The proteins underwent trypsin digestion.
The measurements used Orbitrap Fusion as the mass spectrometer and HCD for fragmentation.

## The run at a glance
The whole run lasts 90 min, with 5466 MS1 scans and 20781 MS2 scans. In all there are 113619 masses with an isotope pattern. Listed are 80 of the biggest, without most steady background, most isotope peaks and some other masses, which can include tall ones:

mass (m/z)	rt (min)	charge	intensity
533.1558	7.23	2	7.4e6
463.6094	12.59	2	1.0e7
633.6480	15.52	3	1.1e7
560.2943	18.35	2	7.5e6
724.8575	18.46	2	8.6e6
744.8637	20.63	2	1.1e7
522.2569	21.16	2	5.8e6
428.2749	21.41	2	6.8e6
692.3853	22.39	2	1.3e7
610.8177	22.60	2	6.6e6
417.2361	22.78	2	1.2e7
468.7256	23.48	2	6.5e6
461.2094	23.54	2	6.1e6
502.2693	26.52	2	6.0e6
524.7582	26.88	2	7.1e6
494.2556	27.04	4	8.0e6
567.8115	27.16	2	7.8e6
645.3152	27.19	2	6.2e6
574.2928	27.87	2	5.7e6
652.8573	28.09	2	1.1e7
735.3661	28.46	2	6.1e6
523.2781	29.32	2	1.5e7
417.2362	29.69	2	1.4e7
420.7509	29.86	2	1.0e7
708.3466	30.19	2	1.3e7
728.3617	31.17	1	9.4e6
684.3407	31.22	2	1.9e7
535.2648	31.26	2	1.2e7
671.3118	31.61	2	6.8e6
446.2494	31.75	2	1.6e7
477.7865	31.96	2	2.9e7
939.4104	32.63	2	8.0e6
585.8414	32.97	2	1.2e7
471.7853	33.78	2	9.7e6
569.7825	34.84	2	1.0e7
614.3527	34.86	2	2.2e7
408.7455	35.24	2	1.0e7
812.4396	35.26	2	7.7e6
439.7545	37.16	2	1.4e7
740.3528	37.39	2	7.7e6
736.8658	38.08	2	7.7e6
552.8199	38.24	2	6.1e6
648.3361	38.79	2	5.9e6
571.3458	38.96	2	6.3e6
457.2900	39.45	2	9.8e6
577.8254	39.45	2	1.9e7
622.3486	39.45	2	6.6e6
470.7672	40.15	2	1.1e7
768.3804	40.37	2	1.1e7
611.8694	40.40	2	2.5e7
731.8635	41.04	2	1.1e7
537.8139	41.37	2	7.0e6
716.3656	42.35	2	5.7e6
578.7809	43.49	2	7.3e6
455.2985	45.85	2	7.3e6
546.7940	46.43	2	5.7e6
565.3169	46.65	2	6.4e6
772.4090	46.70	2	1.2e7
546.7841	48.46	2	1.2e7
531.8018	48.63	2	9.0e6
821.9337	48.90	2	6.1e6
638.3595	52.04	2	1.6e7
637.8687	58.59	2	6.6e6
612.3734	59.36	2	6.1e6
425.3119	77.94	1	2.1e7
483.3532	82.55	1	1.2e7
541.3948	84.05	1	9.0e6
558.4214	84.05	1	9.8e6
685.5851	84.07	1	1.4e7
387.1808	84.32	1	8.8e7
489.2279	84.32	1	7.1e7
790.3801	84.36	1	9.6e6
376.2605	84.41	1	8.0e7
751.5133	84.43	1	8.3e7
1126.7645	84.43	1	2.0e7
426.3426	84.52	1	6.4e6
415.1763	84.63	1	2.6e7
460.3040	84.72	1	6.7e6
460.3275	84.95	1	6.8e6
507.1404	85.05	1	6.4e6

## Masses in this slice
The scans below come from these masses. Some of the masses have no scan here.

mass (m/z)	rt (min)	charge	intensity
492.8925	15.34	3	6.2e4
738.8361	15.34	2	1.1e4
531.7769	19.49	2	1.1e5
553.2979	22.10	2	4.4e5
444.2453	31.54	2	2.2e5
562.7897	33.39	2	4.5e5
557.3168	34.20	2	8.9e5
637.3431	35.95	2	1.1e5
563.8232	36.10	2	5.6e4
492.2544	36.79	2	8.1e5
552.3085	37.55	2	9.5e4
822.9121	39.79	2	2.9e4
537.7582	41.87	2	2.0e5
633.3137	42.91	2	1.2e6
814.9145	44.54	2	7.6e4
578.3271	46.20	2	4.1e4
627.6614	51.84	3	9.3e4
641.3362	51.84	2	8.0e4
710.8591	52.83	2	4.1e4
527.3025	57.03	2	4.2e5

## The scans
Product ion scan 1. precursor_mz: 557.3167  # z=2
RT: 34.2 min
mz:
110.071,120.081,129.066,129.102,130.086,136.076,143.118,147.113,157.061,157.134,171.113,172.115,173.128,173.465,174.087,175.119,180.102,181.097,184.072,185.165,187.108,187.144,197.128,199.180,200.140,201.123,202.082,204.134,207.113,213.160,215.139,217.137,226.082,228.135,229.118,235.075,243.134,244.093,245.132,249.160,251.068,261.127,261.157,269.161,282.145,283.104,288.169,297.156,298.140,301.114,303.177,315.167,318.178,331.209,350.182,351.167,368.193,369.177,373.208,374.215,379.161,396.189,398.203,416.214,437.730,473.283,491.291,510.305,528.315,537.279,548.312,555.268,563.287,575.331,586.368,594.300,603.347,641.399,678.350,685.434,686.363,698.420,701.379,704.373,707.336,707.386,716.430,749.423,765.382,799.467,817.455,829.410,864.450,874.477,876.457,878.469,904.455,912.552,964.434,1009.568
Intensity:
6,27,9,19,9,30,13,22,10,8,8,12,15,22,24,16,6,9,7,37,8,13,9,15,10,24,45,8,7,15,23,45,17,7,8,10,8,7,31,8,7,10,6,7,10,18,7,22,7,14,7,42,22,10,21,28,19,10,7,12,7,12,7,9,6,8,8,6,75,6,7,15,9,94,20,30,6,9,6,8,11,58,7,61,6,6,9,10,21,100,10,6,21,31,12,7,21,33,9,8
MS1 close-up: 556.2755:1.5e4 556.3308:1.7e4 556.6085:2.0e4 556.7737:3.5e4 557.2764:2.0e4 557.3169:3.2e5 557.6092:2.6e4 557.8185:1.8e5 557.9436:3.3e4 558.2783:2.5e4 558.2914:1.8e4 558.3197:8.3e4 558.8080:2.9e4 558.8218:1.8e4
Rank 1: NSLTGLPIGGGK (high, 99%)
Peaks accounted for: 799.467 -> y_9, 528.315 -> y_6, 698.420 -> y_8, 202.082 -> b_2, 315.167 -> b_3, 912.552 -> y_10, 174.087 -> a_2, 297.156 -> b_3-H2O, 147.113 -> y_1, 318.178 -> y_4, 129.102 -> y_1-H2O, 641.399 -> y_7, 416.214 -> b_4, 130.086 -> y_1-NH3, 491.291 -> y_11-H2O^2, 187.108 -> y_2-NH3, 204.134 -> y_2, 228.135 -> int IGG, 298.140 -> b_3-NH3, 548.312 -> precursor-H2O^2, 398.203 -> b_4-H2O, 184.072 -> b_2-H2O, 261.157 -> y_3

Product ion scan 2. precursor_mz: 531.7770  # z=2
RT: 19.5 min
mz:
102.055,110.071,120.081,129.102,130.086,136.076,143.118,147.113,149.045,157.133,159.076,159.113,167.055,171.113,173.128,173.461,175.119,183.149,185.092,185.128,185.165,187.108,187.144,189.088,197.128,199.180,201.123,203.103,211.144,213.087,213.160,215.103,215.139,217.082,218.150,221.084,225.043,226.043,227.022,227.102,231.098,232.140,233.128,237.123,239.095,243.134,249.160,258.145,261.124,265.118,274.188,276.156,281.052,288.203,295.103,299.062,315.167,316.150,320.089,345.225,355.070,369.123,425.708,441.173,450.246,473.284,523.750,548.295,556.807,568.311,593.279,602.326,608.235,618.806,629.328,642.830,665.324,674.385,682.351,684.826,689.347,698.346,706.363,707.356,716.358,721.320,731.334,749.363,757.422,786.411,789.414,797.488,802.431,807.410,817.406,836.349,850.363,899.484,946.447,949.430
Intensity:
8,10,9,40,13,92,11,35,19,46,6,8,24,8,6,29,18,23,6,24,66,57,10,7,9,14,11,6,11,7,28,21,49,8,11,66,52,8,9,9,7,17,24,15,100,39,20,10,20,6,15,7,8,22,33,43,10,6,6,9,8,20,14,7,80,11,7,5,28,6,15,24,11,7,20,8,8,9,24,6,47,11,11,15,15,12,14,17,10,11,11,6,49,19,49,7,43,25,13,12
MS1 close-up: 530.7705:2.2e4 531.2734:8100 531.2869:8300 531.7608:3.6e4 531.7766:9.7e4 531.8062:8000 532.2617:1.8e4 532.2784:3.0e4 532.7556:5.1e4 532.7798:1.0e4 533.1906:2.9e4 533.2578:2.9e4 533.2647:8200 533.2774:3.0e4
Rank 1: YPIEENVAK (high, 98%)
Peaks accounted for: 136.076 -> imm Y, 450.246 -> y_8^2, 802.431 -> y_7, 689.347 -> y_6, 129.102 -> y_1-H2O, 147.113 -> y_1, 899.484 -> y_8, 233.128 -> a_2, 261.124 -> b_2, 130.086 -> y_1-NH3, 201.123 -> y_2-NH3, 218.150 -> y_2, 102.055 -> imm E

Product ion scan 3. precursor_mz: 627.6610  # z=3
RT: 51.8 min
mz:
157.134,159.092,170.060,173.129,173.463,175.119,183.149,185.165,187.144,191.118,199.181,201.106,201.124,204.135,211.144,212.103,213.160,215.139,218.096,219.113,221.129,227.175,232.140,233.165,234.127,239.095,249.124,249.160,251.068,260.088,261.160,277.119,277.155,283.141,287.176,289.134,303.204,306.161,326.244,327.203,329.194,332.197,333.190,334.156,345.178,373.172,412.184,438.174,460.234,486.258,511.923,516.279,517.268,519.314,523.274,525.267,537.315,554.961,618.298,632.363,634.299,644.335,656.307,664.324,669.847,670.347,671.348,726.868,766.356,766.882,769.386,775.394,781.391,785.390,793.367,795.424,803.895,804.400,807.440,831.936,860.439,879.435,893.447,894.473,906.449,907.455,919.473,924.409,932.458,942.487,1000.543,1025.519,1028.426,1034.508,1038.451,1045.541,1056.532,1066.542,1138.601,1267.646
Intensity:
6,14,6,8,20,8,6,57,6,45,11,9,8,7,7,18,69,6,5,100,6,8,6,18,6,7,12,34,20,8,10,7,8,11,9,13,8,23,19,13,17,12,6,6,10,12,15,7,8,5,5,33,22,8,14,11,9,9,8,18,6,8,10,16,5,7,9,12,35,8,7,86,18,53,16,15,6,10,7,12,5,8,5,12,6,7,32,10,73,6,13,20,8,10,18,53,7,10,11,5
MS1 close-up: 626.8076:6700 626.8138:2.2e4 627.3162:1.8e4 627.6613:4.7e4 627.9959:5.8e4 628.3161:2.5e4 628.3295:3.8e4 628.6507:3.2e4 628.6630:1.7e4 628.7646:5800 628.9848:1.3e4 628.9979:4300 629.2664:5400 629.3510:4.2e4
Rank 1: FALPNAEIMIHQPSGGAK (high, 99%)
Peaks accounted for: 219.113 -> b_2, 775.394 -> b_14^2, 191.118 -> a_2, 516.279 -> y_6, 1025.519 -> y_10, 781.391 -> y_8, 412.184 -> int PNAE, 831.936 -> y_16^2, 332.197 -> b_3, 894.473 -> y_9, 726.868 -> y_14^2, 283.141 -> int PNA, 1138.601 -> y_11, 525.267 -> int PNAEI, 656.307 -> int PNAEIM, 554.961 -> y_16^3, 766.882 -> b_14-NH3^2, 644.335 -> y_7, 201.124 -> y_2-NH3, 670.347 -> y_13^2 13C, 669.847 -> y_13^2, 1267.646 -> y_12

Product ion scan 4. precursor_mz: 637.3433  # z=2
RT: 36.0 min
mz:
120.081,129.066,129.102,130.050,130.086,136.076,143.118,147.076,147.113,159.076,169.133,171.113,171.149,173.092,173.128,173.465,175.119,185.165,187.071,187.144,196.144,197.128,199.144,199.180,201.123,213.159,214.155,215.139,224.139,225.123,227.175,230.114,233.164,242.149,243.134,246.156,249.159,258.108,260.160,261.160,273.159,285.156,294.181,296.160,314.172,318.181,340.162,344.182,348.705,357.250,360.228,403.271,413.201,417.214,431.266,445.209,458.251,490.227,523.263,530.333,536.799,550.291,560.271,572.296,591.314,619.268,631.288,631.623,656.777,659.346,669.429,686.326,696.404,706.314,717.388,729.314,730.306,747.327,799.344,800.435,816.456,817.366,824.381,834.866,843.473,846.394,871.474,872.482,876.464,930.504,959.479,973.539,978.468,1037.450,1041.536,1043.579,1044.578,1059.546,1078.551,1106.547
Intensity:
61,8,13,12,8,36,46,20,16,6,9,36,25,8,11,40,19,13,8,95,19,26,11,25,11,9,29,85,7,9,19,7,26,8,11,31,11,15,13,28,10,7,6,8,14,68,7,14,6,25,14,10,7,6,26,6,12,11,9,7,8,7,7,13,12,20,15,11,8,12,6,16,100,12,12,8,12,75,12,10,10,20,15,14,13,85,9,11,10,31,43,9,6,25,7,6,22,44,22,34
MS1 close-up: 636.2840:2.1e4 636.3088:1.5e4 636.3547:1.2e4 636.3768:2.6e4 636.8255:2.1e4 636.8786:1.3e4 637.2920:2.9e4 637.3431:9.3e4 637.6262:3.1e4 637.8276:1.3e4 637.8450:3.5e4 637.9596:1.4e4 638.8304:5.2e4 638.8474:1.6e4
Rank 1: TLESFPGGQPLK (fairly high, 95%)
Peaks accounted for: 696.404 -> y_7, 187.144 -> a_2, 215.139 -> b_2, 120.081 -> imm F, 1059.546 -> y_10, 930.504 -> y_9, 197.128 -> b_2-H2O, 357.250 -> y_3, 147.113 -> y_1, 344.182 -> b_3, 129.102 -> y_1-H2O, 843.473 -> y_8, 130.086 -> y_1-NH3, 560.271 -> b_5-H2O, 340.162 -> int PGGQ, 413.201 -> b_4-H2O, 1041.536 -> y_10-H2O, 348.705 -> y_7^2

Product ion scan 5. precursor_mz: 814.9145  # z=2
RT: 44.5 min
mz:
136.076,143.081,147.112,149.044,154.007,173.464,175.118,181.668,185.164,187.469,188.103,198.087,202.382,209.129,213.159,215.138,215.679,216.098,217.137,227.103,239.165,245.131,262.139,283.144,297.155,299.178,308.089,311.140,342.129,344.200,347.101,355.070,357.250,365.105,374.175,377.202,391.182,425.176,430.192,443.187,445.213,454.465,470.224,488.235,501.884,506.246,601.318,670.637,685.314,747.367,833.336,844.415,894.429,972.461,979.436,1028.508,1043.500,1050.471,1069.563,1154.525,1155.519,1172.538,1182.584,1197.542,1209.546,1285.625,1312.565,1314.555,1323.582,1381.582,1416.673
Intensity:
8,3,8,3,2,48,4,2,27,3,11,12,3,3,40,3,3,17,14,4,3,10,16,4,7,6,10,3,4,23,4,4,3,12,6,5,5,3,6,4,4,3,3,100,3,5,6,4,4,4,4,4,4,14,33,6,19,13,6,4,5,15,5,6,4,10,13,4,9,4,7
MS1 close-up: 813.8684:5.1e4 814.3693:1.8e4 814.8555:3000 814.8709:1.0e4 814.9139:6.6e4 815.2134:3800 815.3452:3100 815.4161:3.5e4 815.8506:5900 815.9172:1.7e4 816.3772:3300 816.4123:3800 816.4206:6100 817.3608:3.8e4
Rank 1: VIMIEAGANEIPEDK (high, 99%)
Peaks accounted for: 488.235 -> y_4, 213.159 -> b_2, 185.164 -> a_2, 344.200 -> b_3, 1043.500 -> y_10, 262.139 -> y_2, 1172.538 -> y_11, 217.137 -> int IM-CO, 972.461 -> y_9, 1285.625 -> y_12, 245.131 -> int IM, 147.112 -> y_1, 1416.673 -> y_13, 1028.508 -> b_10, 601.318 -> y_5, 374.175 -> int MIE, 391.182 -> y_3, 1155.519 -> y_11-NH3, 227.103 -> int PE, 342.129 -> int PED, 445.213 -> int MIEA, 1154.525 -> y_11-H2O, 470.224 -> y_4-H2O

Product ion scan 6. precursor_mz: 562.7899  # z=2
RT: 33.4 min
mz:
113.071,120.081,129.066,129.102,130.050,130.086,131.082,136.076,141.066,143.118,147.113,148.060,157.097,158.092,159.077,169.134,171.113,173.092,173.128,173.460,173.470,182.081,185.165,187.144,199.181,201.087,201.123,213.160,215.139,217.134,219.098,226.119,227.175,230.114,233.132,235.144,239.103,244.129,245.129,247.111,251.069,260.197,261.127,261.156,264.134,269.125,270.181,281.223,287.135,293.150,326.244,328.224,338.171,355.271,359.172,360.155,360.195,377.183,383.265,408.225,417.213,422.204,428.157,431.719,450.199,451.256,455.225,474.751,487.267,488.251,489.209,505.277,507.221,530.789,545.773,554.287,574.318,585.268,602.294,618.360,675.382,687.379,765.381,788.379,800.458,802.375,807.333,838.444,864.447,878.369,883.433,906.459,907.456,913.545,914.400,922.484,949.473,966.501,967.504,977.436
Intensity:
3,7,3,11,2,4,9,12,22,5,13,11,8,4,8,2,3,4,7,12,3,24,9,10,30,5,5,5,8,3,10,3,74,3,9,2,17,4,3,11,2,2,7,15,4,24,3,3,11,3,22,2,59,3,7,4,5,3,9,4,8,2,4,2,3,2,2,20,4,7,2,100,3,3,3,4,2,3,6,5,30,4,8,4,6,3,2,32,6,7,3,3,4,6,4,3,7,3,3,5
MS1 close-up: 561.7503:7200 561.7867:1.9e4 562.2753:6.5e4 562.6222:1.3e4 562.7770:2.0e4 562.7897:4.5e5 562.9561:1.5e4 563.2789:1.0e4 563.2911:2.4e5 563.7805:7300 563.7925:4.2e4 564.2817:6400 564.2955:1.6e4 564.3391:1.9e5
Rank 1: GTQYGIPFNK (high, 99%)
Peaks accounted for: 505.277 -> y_4, 838.444 -> y_7, 675.382 -> y_6, 269.125 -> b_3-H2O, 141.066 -> b_2-H2O, 261.156 -> y_2, 147.113 -> y_1, 136.076 -> imm Y, 287.135 -> b_3, 129.102 -> y_1-H2O, 131.082 -> a_2, 159.077 -> b_2, 949.473 -> y_8-NH3, 359.172 -> int PFN, 488.251 -> y_4-NH3, 120.081 -> imm F, 602.294 -> b_6-H2O, 618.360 -> y_5, 130.086 -> y_1-NH3, 487.267 -> y_4-H2O, 408.225 -> y_3, 244.129 -> y_2-NH3, 967.504 -> y_8 13C, 450.199 -> b_4, 966.501 -> y_8, 507.221 -> b_5, 422.204 -> a_4, 489.209 -> b_5-H2O

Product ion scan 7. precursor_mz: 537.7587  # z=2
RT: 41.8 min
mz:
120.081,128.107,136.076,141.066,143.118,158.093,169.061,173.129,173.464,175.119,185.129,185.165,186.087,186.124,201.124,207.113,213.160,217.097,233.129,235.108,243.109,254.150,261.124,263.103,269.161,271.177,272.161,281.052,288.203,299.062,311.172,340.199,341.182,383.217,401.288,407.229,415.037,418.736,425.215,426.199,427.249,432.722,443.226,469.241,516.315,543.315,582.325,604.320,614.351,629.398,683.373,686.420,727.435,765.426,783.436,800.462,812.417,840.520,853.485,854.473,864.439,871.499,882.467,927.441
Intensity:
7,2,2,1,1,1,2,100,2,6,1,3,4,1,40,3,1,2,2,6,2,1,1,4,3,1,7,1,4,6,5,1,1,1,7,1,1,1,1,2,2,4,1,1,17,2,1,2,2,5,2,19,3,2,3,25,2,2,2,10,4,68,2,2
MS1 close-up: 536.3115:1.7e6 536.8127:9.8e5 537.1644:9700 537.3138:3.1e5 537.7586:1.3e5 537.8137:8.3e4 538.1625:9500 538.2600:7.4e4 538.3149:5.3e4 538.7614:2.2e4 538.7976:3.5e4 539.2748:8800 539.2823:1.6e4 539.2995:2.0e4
Rank 1: FDETIEAHI (fairly high, 90%)
Peaks accounted for: 120.081 -> imm F, 235.108 -> a_2, 263.103 -> b_2, 269.161 -> y_2, 812.417 -> y_7, 927.441 -> y_8, 683.373 -> y_6, 469.241 -> y_4, 582.325 -> y_5, 340.199 -> y_3

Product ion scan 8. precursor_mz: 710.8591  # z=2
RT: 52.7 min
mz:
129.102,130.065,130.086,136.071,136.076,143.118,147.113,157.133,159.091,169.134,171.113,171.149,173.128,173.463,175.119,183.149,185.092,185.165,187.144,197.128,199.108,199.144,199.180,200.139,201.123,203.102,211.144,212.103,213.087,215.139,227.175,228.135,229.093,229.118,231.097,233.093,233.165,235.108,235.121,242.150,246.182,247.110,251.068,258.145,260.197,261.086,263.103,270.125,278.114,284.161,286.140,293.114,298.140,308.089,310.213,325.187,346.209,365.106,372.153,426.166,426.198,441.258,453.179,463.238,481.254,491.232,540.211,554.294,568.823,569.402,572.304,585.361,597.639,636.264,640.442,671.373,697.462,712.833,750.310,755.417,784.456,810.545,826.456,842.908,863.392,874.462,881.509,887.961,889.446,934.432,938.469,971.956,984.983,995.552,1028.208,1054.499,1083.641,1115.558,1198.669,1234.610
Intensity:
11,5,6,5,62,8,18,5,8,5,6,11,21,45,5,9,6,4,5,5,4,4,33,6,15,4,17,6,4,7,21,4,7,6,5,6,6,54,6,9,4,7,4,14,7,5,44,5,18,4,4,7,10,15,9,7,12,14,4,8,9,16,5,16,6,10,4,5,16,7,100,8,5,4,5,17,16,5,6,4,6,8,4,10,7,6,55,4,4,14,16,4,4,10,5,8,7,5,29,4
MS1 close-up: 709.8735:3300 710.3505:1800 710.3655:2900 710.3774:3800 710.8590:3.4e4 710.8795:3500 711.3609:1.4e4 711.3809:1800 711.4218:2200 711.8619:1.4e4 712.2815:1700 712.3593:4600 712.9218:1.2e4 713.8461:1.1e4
Rank 1: DFYNPLVPEAQK (high, 99%)
Peaks accounted for: 572.304 -> y_5, 136.076 -> imm Y, 881.509 -> y_8, 235.108 -> a_2, 263.103 -> b_2, 147.113 -> y_1, 671.373 -> y_6, 441.258 -> y_8^2, 258.145 -> y_2-NH3, 346.209 -> y_3, 129.102 -> y_1-H2O, 995.552 -> y_9, 298.140 -> int PEA, 426.198 -> int PEAQ, 310.213 -> int PLV, 426.166 -> b_3, 325.187 -> int NPL, 130.086 -> y_1-NH3, 784.456 -> y_7, 554.294 -> y_5-H2O, 540.211 -> b_4

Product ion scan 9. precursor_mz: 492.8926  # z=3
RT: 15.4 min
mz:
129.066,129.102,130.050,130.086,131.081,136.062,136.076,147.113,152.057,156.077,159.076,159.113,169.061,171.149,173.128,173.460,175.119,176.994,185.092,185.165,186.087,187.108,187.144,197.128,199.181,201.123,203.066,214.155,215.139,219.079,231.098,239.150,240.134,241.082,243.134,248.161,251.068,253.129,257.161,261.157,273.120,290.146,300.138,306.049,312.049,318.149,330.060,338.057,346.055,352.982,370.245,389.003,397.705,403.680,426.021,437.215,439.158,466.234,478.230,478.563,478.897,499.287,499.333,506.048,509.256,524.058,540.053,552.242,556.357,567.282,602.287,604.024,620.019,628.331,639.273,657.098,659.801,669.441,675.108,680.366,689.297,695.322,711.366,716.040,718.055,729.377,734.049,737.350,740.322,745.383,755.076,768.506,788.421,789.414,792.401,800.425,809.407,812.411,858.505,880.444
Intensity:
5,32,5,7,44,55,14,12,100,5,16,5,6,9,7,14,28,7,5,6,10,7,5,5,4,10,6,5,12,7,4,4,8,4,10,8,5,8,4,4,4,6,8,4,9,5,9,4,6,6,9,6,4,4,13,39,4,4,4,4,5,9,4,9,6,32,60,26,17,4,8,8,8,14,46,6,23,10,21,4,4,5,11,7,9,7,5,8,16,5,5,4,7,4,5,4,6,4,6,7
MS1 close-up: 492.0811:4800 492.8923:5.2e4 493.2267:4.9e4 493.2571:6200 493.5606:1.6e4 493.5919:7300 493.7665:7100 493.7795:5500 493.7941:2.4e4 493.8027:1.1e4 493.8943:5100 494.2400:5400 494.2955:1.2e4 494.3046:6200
Rank 1: SADGEHAELTSMTK (fairly high, 90%)
Peaks accounted for: 131.081 -> a_2, 129.102 -> y_1-H2O, 659.801 -> y_12^2, 159.076 -> b_2, 147.113 -> y_1, 602.287 -> y_11^2, 248.161 -> y_2, 880.444 -> y_8, 130.086 -> y_1-NH3, 809.407 -> y_7, 509.256 -> y_9^2, 695.322 -> y_13^2, 567.282 -> y_5, 680.366 -> y_6, 466.234 -> y_4

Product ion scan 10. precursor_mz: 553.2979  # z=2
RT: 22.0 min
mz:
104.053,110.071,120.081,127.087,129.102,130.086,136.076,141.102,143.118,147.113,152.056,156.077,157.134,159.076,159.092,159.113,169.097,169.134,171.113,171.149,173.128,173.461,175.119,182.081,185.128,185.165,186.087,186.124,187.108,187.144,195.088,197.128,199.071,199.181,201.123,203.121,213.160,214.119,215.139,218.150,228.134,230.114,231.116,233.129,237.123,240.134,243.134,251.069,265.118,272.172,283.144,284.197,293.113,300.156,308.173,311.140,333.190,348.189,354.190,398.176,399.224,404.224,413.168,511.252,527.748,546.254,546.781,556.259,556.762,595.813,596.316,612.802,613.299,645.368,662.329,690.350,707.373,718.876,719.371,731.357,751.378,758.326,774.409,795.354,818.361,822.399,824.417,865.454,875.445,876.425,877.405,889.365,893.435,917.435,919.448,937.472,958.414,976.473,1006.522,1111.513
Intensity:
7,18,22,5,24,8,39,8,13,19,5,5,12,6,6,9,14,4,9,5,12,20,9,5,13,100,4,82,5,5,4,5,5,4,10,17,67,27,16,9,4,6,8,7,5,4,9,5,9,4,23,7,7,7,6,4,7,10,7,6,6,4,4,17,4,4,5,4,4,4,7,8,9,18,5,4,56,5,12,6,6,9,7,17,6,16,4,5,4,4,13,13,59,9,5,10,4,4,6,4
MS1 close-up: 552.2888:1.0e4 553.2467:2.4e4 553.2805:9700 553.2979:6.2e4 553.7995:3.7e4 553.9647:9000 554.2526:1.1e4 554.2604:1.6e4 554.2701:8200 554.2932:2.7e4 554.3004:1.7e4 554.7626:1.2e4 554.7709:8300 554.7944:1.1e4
Rank 1: VLADPVYNSK (high, 99%)
Peaks accounted for: 185.165 -> a_2, 213.160 -> b_2, 893.435 -> y_8, 707.373 -> y_6, 136.076 -> imm Y, 129.102 -> y_1-H2O, 147.113 -> y_1, 511.252 -> y_4, 822.399 -> y_7, 348.189 -> y_3, 130.086 -> y_1-NH3, 284.197 -> b_3, 300.156 -> int LAD, 354.190 -> y_6^2, 399.224 -> b_4, 1006.522 -> y_9, 690.350 -> y_6-NH3

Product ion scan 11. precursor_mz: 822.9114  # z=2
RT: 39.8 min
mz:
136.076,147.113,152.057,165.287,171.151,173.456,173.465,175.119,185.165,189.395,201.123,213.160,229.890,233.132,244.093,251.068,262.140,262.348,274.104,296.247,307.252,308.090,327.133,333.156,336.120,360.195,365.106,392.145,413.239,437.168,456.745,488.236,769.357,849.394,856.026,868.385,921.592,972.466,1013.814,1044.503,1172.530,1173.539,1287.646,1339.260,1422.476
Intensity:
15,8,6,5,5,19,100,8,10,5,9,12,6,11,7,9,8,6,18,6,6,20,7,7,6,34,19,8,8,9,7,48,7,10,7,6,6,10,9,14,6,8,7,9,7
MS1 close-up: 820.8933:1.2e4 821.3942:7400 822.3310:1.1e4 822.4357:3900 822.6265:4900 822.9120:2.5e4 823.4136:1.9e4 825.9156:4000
Relative to scan 5, this peptide measures about 15.99 Da heavier. Shared peaks include that scan's b_2, y_1, y_2, y_4 and y_9. Moved by the same mass: that scan's b_3 to 360.195, b_10 to 1044.503.
Rank 1: VIM[Oxidation]IEAGANEIPEDK (high, 99%)
Peaks accounted for: 488.236 -> y_4, 360.195 -> b_3, 1044.503 -> b_10, 213.160 -> b_2, 972.466 -> y_9, 185.165 -> a_2, 147.113 -> y_1, 262.140 -> y_2

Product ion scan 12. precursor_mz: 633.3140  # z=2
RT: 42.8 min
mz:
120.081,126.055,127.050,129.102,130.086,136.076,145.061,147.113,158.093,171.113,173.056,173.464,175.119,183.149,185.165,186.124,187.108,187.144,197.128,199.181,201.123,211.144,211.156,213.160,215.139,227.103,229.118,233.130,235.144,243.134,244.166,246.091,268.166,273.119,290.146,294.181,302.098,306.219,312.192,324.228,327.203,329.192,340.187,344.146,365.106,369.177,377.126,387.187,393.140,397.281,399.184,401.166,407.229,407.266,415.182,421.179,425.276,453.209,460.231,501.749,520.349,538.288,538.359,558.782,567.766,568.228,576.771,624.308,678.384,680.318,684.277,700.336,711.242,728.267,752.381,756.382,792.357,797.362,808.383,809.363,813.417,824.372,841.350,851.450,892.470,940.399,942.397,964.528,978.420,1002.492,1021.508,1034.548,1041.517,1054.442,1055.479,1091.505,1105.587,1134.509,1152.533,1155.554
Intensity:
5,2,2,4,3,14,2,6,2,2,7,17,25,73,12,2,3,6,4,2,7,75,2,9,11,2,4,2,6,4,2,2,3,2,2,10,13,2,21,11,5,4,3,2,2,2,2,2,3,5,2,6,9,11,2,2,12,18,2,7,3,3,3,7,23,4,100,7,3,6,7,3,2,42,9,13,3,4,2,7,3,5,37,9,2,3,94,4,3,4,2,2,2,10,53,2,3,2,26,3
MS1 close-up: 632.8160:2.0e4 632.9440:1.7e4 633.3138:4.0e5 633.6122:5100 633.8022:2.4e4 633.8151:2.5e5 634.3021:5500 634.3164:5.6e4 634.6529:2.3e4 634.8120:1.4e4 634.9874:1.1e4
Rank 1: IPLTIC[Carbamidomethyl]DYDR (high, 99%)
Peaks accounted for: 576.771 -> y_9^2, 942.397 -> y_7, 211.144 -> b_2, 183.149 -> a_2, 1055.479 -> y_8, 728.267 -> y_5, 841.350 -> y_6, 1152.533 -> y_9, 175.119 -> y_1, 567.766 -> y_9-H2O^2, 312.192 -> int PLT, 453.209 -> y_3, 136.076 -> imm Y, 425.276 -> b_4, 215.139 -> int LT, 407.266 -> b_4-H2O, 324.228 -> b_3, 294.181 -> int PLT-H2O, 624.308 -> precursor-H2O^2, 187.144 -> int LT-CO, 397.281 -> a_4, 197.128 -> int LT-H2O, 813.417 -> b_7, 700.336 -> int PLTIC[Carbamidomethyl]D, 520.349 -> b_5-H2O, 538.359 -> b_5, 290.146 -> y_2, 711.242 -> y_5-NH3, 1091.505 -> b_9, 158.093 -> y_1-NH3, 273.119 -> y_2-NH3, 306.219 -> b_3-H2O, 421.179 -> y_6^2

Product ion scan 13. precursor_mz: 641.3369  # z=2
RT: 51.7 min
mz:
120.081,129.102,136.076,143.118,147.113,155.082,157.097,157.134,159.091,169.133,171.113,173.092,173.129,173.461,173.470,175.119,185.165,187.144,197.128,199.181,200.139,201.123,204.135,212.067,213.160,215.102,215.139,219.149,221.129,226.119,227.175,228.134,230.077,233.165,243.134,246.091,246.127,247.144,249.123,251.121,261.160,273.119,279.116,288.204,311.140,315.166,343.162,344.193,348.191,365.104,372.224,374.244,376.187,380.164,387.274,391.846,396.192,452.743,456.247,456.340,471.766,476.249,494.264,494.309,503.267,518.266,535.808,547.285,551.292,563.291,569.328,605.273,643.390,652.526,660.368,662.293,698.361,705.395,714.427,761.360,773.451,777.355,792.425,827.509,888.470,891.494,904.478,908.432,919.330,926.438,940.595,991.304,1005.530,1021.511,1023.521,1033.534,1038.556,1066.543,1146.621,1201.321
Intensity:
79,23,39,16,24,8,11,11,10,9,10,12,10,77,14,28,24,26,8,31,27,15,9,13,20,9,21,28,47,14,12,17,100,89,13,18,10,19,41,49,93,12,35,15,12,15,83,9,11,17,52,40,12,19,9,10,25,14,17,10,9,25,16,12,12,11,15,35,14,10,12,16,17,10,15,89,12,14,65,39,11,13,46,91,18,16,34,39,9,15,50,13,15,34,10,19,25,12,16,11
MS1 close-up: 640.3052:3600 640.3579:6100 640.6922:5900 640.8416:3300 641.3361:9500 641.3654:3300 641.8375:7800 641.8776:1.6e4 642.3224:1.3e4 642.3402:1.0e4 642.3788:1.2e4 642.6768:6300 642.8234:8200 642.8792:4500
Rank 1: FIIFVGPSGC[Carbamidomethyl]GK (high, 99%)
Peaks accounted for: 261.160 -> b_2, 233.165 -> a_2, 662.293 -> y_7, 120.081 -> imm F, 374.244 -> b_3, 908.432 -> y_9, 761.360 -> y_8, 1021.511 -> y_10, 147.113 -> y_1, 129.102 -> y_1-H2O, 605.273 -> y_6, 204.135 -> y_2

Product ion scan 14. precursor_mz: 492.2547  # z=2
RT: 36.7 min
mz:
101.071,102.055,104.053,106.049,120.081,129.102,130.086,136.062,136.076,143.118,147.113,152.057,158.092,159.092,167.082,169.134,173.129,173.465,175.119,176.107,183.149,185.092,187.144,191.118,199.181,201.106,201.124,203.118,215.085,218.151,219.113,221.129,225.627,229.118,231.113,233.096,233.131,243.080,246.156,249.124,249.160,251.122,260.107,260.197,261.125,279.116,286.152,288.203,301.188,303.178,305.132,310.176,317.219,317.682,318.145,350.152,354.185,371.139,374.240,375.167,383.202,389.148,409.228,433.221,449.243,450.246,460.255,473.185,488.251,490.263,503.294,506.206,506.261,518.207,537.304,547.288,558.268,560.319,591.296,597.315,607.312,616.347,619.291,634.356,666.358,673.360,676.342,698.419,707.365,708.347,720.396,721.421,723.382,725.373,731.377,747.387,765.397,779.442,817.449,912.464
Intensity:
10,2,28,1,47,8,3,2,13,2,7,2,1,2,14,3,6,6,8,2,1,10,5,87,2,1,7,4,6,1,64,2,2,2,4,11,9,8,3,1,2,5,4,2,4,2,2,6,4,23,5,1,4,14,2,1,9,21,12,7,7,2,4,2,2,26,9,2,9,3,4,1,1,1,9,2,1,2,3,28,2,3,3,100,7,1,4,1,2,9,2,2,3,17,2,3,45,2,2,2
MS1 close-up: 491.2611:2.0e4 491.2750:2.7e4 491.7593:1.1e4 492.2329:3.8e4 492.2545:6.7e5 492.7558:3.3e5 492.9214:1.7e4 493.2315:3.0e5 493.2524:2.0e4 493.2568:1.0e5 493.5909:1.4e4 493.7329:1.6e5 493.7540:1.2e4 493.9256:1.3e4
Rank 1: AFMPYGGIK (high, 99%)
Peaks accounted for: 634.356 -> y_6, 191.118 -> a_2, 219.113 -> b_2, 120.081 -> imm F, 765.397 -> y_7, 104.053 -> imm M, 317.682 -> y_6^2, 136.076 -> imm Y, 374.240 -> y_4, 537.304 -> y_5, 488.251 -> int PYGGI, 233.131 -> int PY-CO, 129.102 -> y_1-H2O, 375.167 -> int PYGG, 147.113 -> y_1, 383.202 -> y_7^2, 251.122 -> int FM-CO, 261.125 -> int PY, 317.219 -> y_3, 130.086 -> y_1-NH3, 912.464 -> y_8, 260.197 -> y_2, 318.145 -> int PYG, 279.116 -> int FM, 350.152 -> b_3

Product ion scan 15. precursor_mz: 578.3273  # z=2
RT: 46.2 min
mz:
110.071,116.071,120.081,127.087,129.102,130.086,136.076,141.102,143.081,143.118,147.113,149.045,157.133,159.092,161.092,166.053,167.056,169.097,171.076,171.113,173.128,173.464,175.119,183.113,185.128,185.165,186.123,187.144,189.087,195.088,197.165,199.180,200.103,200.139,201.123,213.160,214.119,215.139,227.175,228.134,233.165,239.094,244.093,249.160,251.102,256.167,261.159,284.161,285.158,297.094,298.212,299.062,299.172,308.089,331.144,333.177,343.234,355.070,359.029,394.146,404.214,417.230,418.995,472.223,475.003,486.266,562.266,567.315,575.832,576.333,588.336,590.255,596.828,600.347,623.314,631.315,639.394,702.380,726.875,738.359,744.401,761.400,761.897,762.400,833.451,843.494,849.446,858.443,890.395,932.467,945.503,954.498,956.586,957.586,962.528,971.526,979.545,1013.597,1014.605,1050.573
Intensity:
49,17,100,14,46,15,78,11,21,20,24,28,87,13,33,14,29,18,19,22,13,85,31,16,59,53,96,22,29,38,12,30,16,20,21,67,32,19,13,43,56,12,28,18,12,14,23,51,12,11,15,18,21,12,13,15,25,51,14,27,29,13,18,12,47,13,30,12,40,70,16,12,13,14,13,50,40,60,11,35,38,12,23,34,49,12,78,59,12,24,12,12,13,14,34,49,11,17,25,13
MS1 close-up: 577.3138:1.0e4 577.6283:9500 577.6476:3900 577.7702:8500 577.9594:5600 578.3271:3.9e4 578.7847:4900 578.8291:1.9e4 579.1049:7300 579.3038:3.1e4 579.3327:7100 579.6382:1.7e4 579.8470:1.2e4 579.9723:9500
Rank 1: AIINLNDLNR (fairly high, 90%)
Peaks accounted for: 157.133 -> a_2, 858.443 -> y_7, 185.128 -> b_2, 631.315 -> y_5, 971.526 -> y_8, 744.401 -> y_6, 175.119 -> y_1, 298.212 -> b_3, 486.266 -> y_8^2, 954.498 -> y_8-NH3

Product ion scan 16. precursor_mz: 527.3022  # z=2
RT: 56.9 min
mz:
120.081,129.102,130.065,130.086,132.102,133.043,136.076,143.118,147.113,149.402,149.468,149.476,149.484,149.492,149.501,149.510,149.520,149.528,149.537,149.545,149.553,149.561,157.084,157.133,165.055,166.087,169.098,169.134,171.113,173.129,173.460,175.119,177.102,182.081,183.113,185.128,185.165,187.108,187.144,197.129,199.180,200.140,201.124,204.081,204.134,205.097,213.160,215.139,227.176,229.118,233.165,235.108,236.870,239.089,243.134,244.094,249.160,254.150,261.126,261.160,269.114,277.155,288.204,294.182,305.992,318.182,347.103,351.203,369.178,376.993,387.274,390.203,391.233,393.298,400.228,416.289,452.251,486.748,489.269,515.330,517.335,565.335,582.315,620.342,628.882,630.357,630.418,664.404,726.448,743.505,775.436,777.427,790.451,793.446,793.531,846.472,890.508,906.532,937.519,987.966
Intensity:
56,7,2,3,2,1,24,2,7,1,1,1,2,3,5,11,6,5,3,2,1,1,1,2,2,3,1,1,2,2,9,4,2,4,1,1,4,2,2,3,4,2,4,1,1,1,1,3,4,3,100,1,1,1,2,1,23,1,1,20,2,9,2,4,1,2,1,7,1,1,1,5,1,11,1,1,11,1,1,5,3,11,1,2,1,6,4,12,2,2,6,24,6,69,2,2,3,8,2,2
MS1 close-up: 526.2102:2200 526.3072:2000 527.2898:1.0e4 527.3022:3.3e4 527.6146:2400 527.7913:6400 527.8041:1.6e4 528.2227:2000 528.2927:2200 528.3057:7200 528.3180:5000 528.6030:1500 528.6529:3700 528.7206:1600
Rank 1: FIEVLTGFK (high, 99%)
Peaks accounted for: 233.165 -> a_2, 793.446 -> y_7, 120.081 -> imm F, 261.160 -> b_2, 664.404 -> y_6, 565.335 -> y_5, 452.251 -> y_4, 277.155 -> y_2-NH3, 906.532 -> y_8, 351.203 -> y_3, 147.113 -> y_1, 129.102 -> y_1-H2O, 775.436 -> y_7-H2O, 390.203 -> b_3, 201.124 -> int EV-CO, 294.182 -> y_2, 185.165 -> int VL-CO, 215.139 -> int LT, 229.118 -> int EV, 130.086 -> y_1-NH3, 197.129 -> int LT-H2O, 243.134 -> int IE, 187.144 -> int LT-CO, 177.102 -> int GF-CO, 213.160 -> int VL, 205.097 -> int GF, 489.269 -> b_4

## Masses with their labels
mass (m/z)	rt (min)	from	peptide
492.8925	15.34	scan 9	SADGEHAELTSMTK
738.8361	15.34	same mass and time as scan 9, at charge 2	SADGEHAELTSMTK
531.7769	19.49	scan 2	YPIEENVAK
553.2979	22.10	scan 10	VLADPVYNSK
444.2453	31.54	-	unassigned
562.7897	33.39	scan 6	GTQYGIPFNK
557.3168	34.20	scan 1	NSLTGLPIGGGK
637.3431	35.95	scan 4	TLESFPGGQPLK
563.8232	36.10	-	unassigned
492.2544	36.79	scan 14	AFMPYGGIK
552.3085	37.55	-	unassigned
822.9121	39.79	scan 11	VIM[Oxidation]IEAGANEIPEDK
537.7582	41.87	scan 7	FDETIEAHI
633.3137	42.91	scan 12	IPLTIC[Carbamidomethyl]DYDR
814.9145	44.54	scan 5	VIMIEAGANEIPEDK
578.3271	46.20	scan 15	AIINLNDLNR
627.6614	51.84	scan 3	FALPNAEIMIHQPSGGAK
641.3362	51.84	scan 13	FIIFVGPSGC[Carbamidomethyl]GK
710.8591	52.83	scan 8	DFYNPLVPEAQK
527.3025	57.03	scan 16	FIEVLTGFK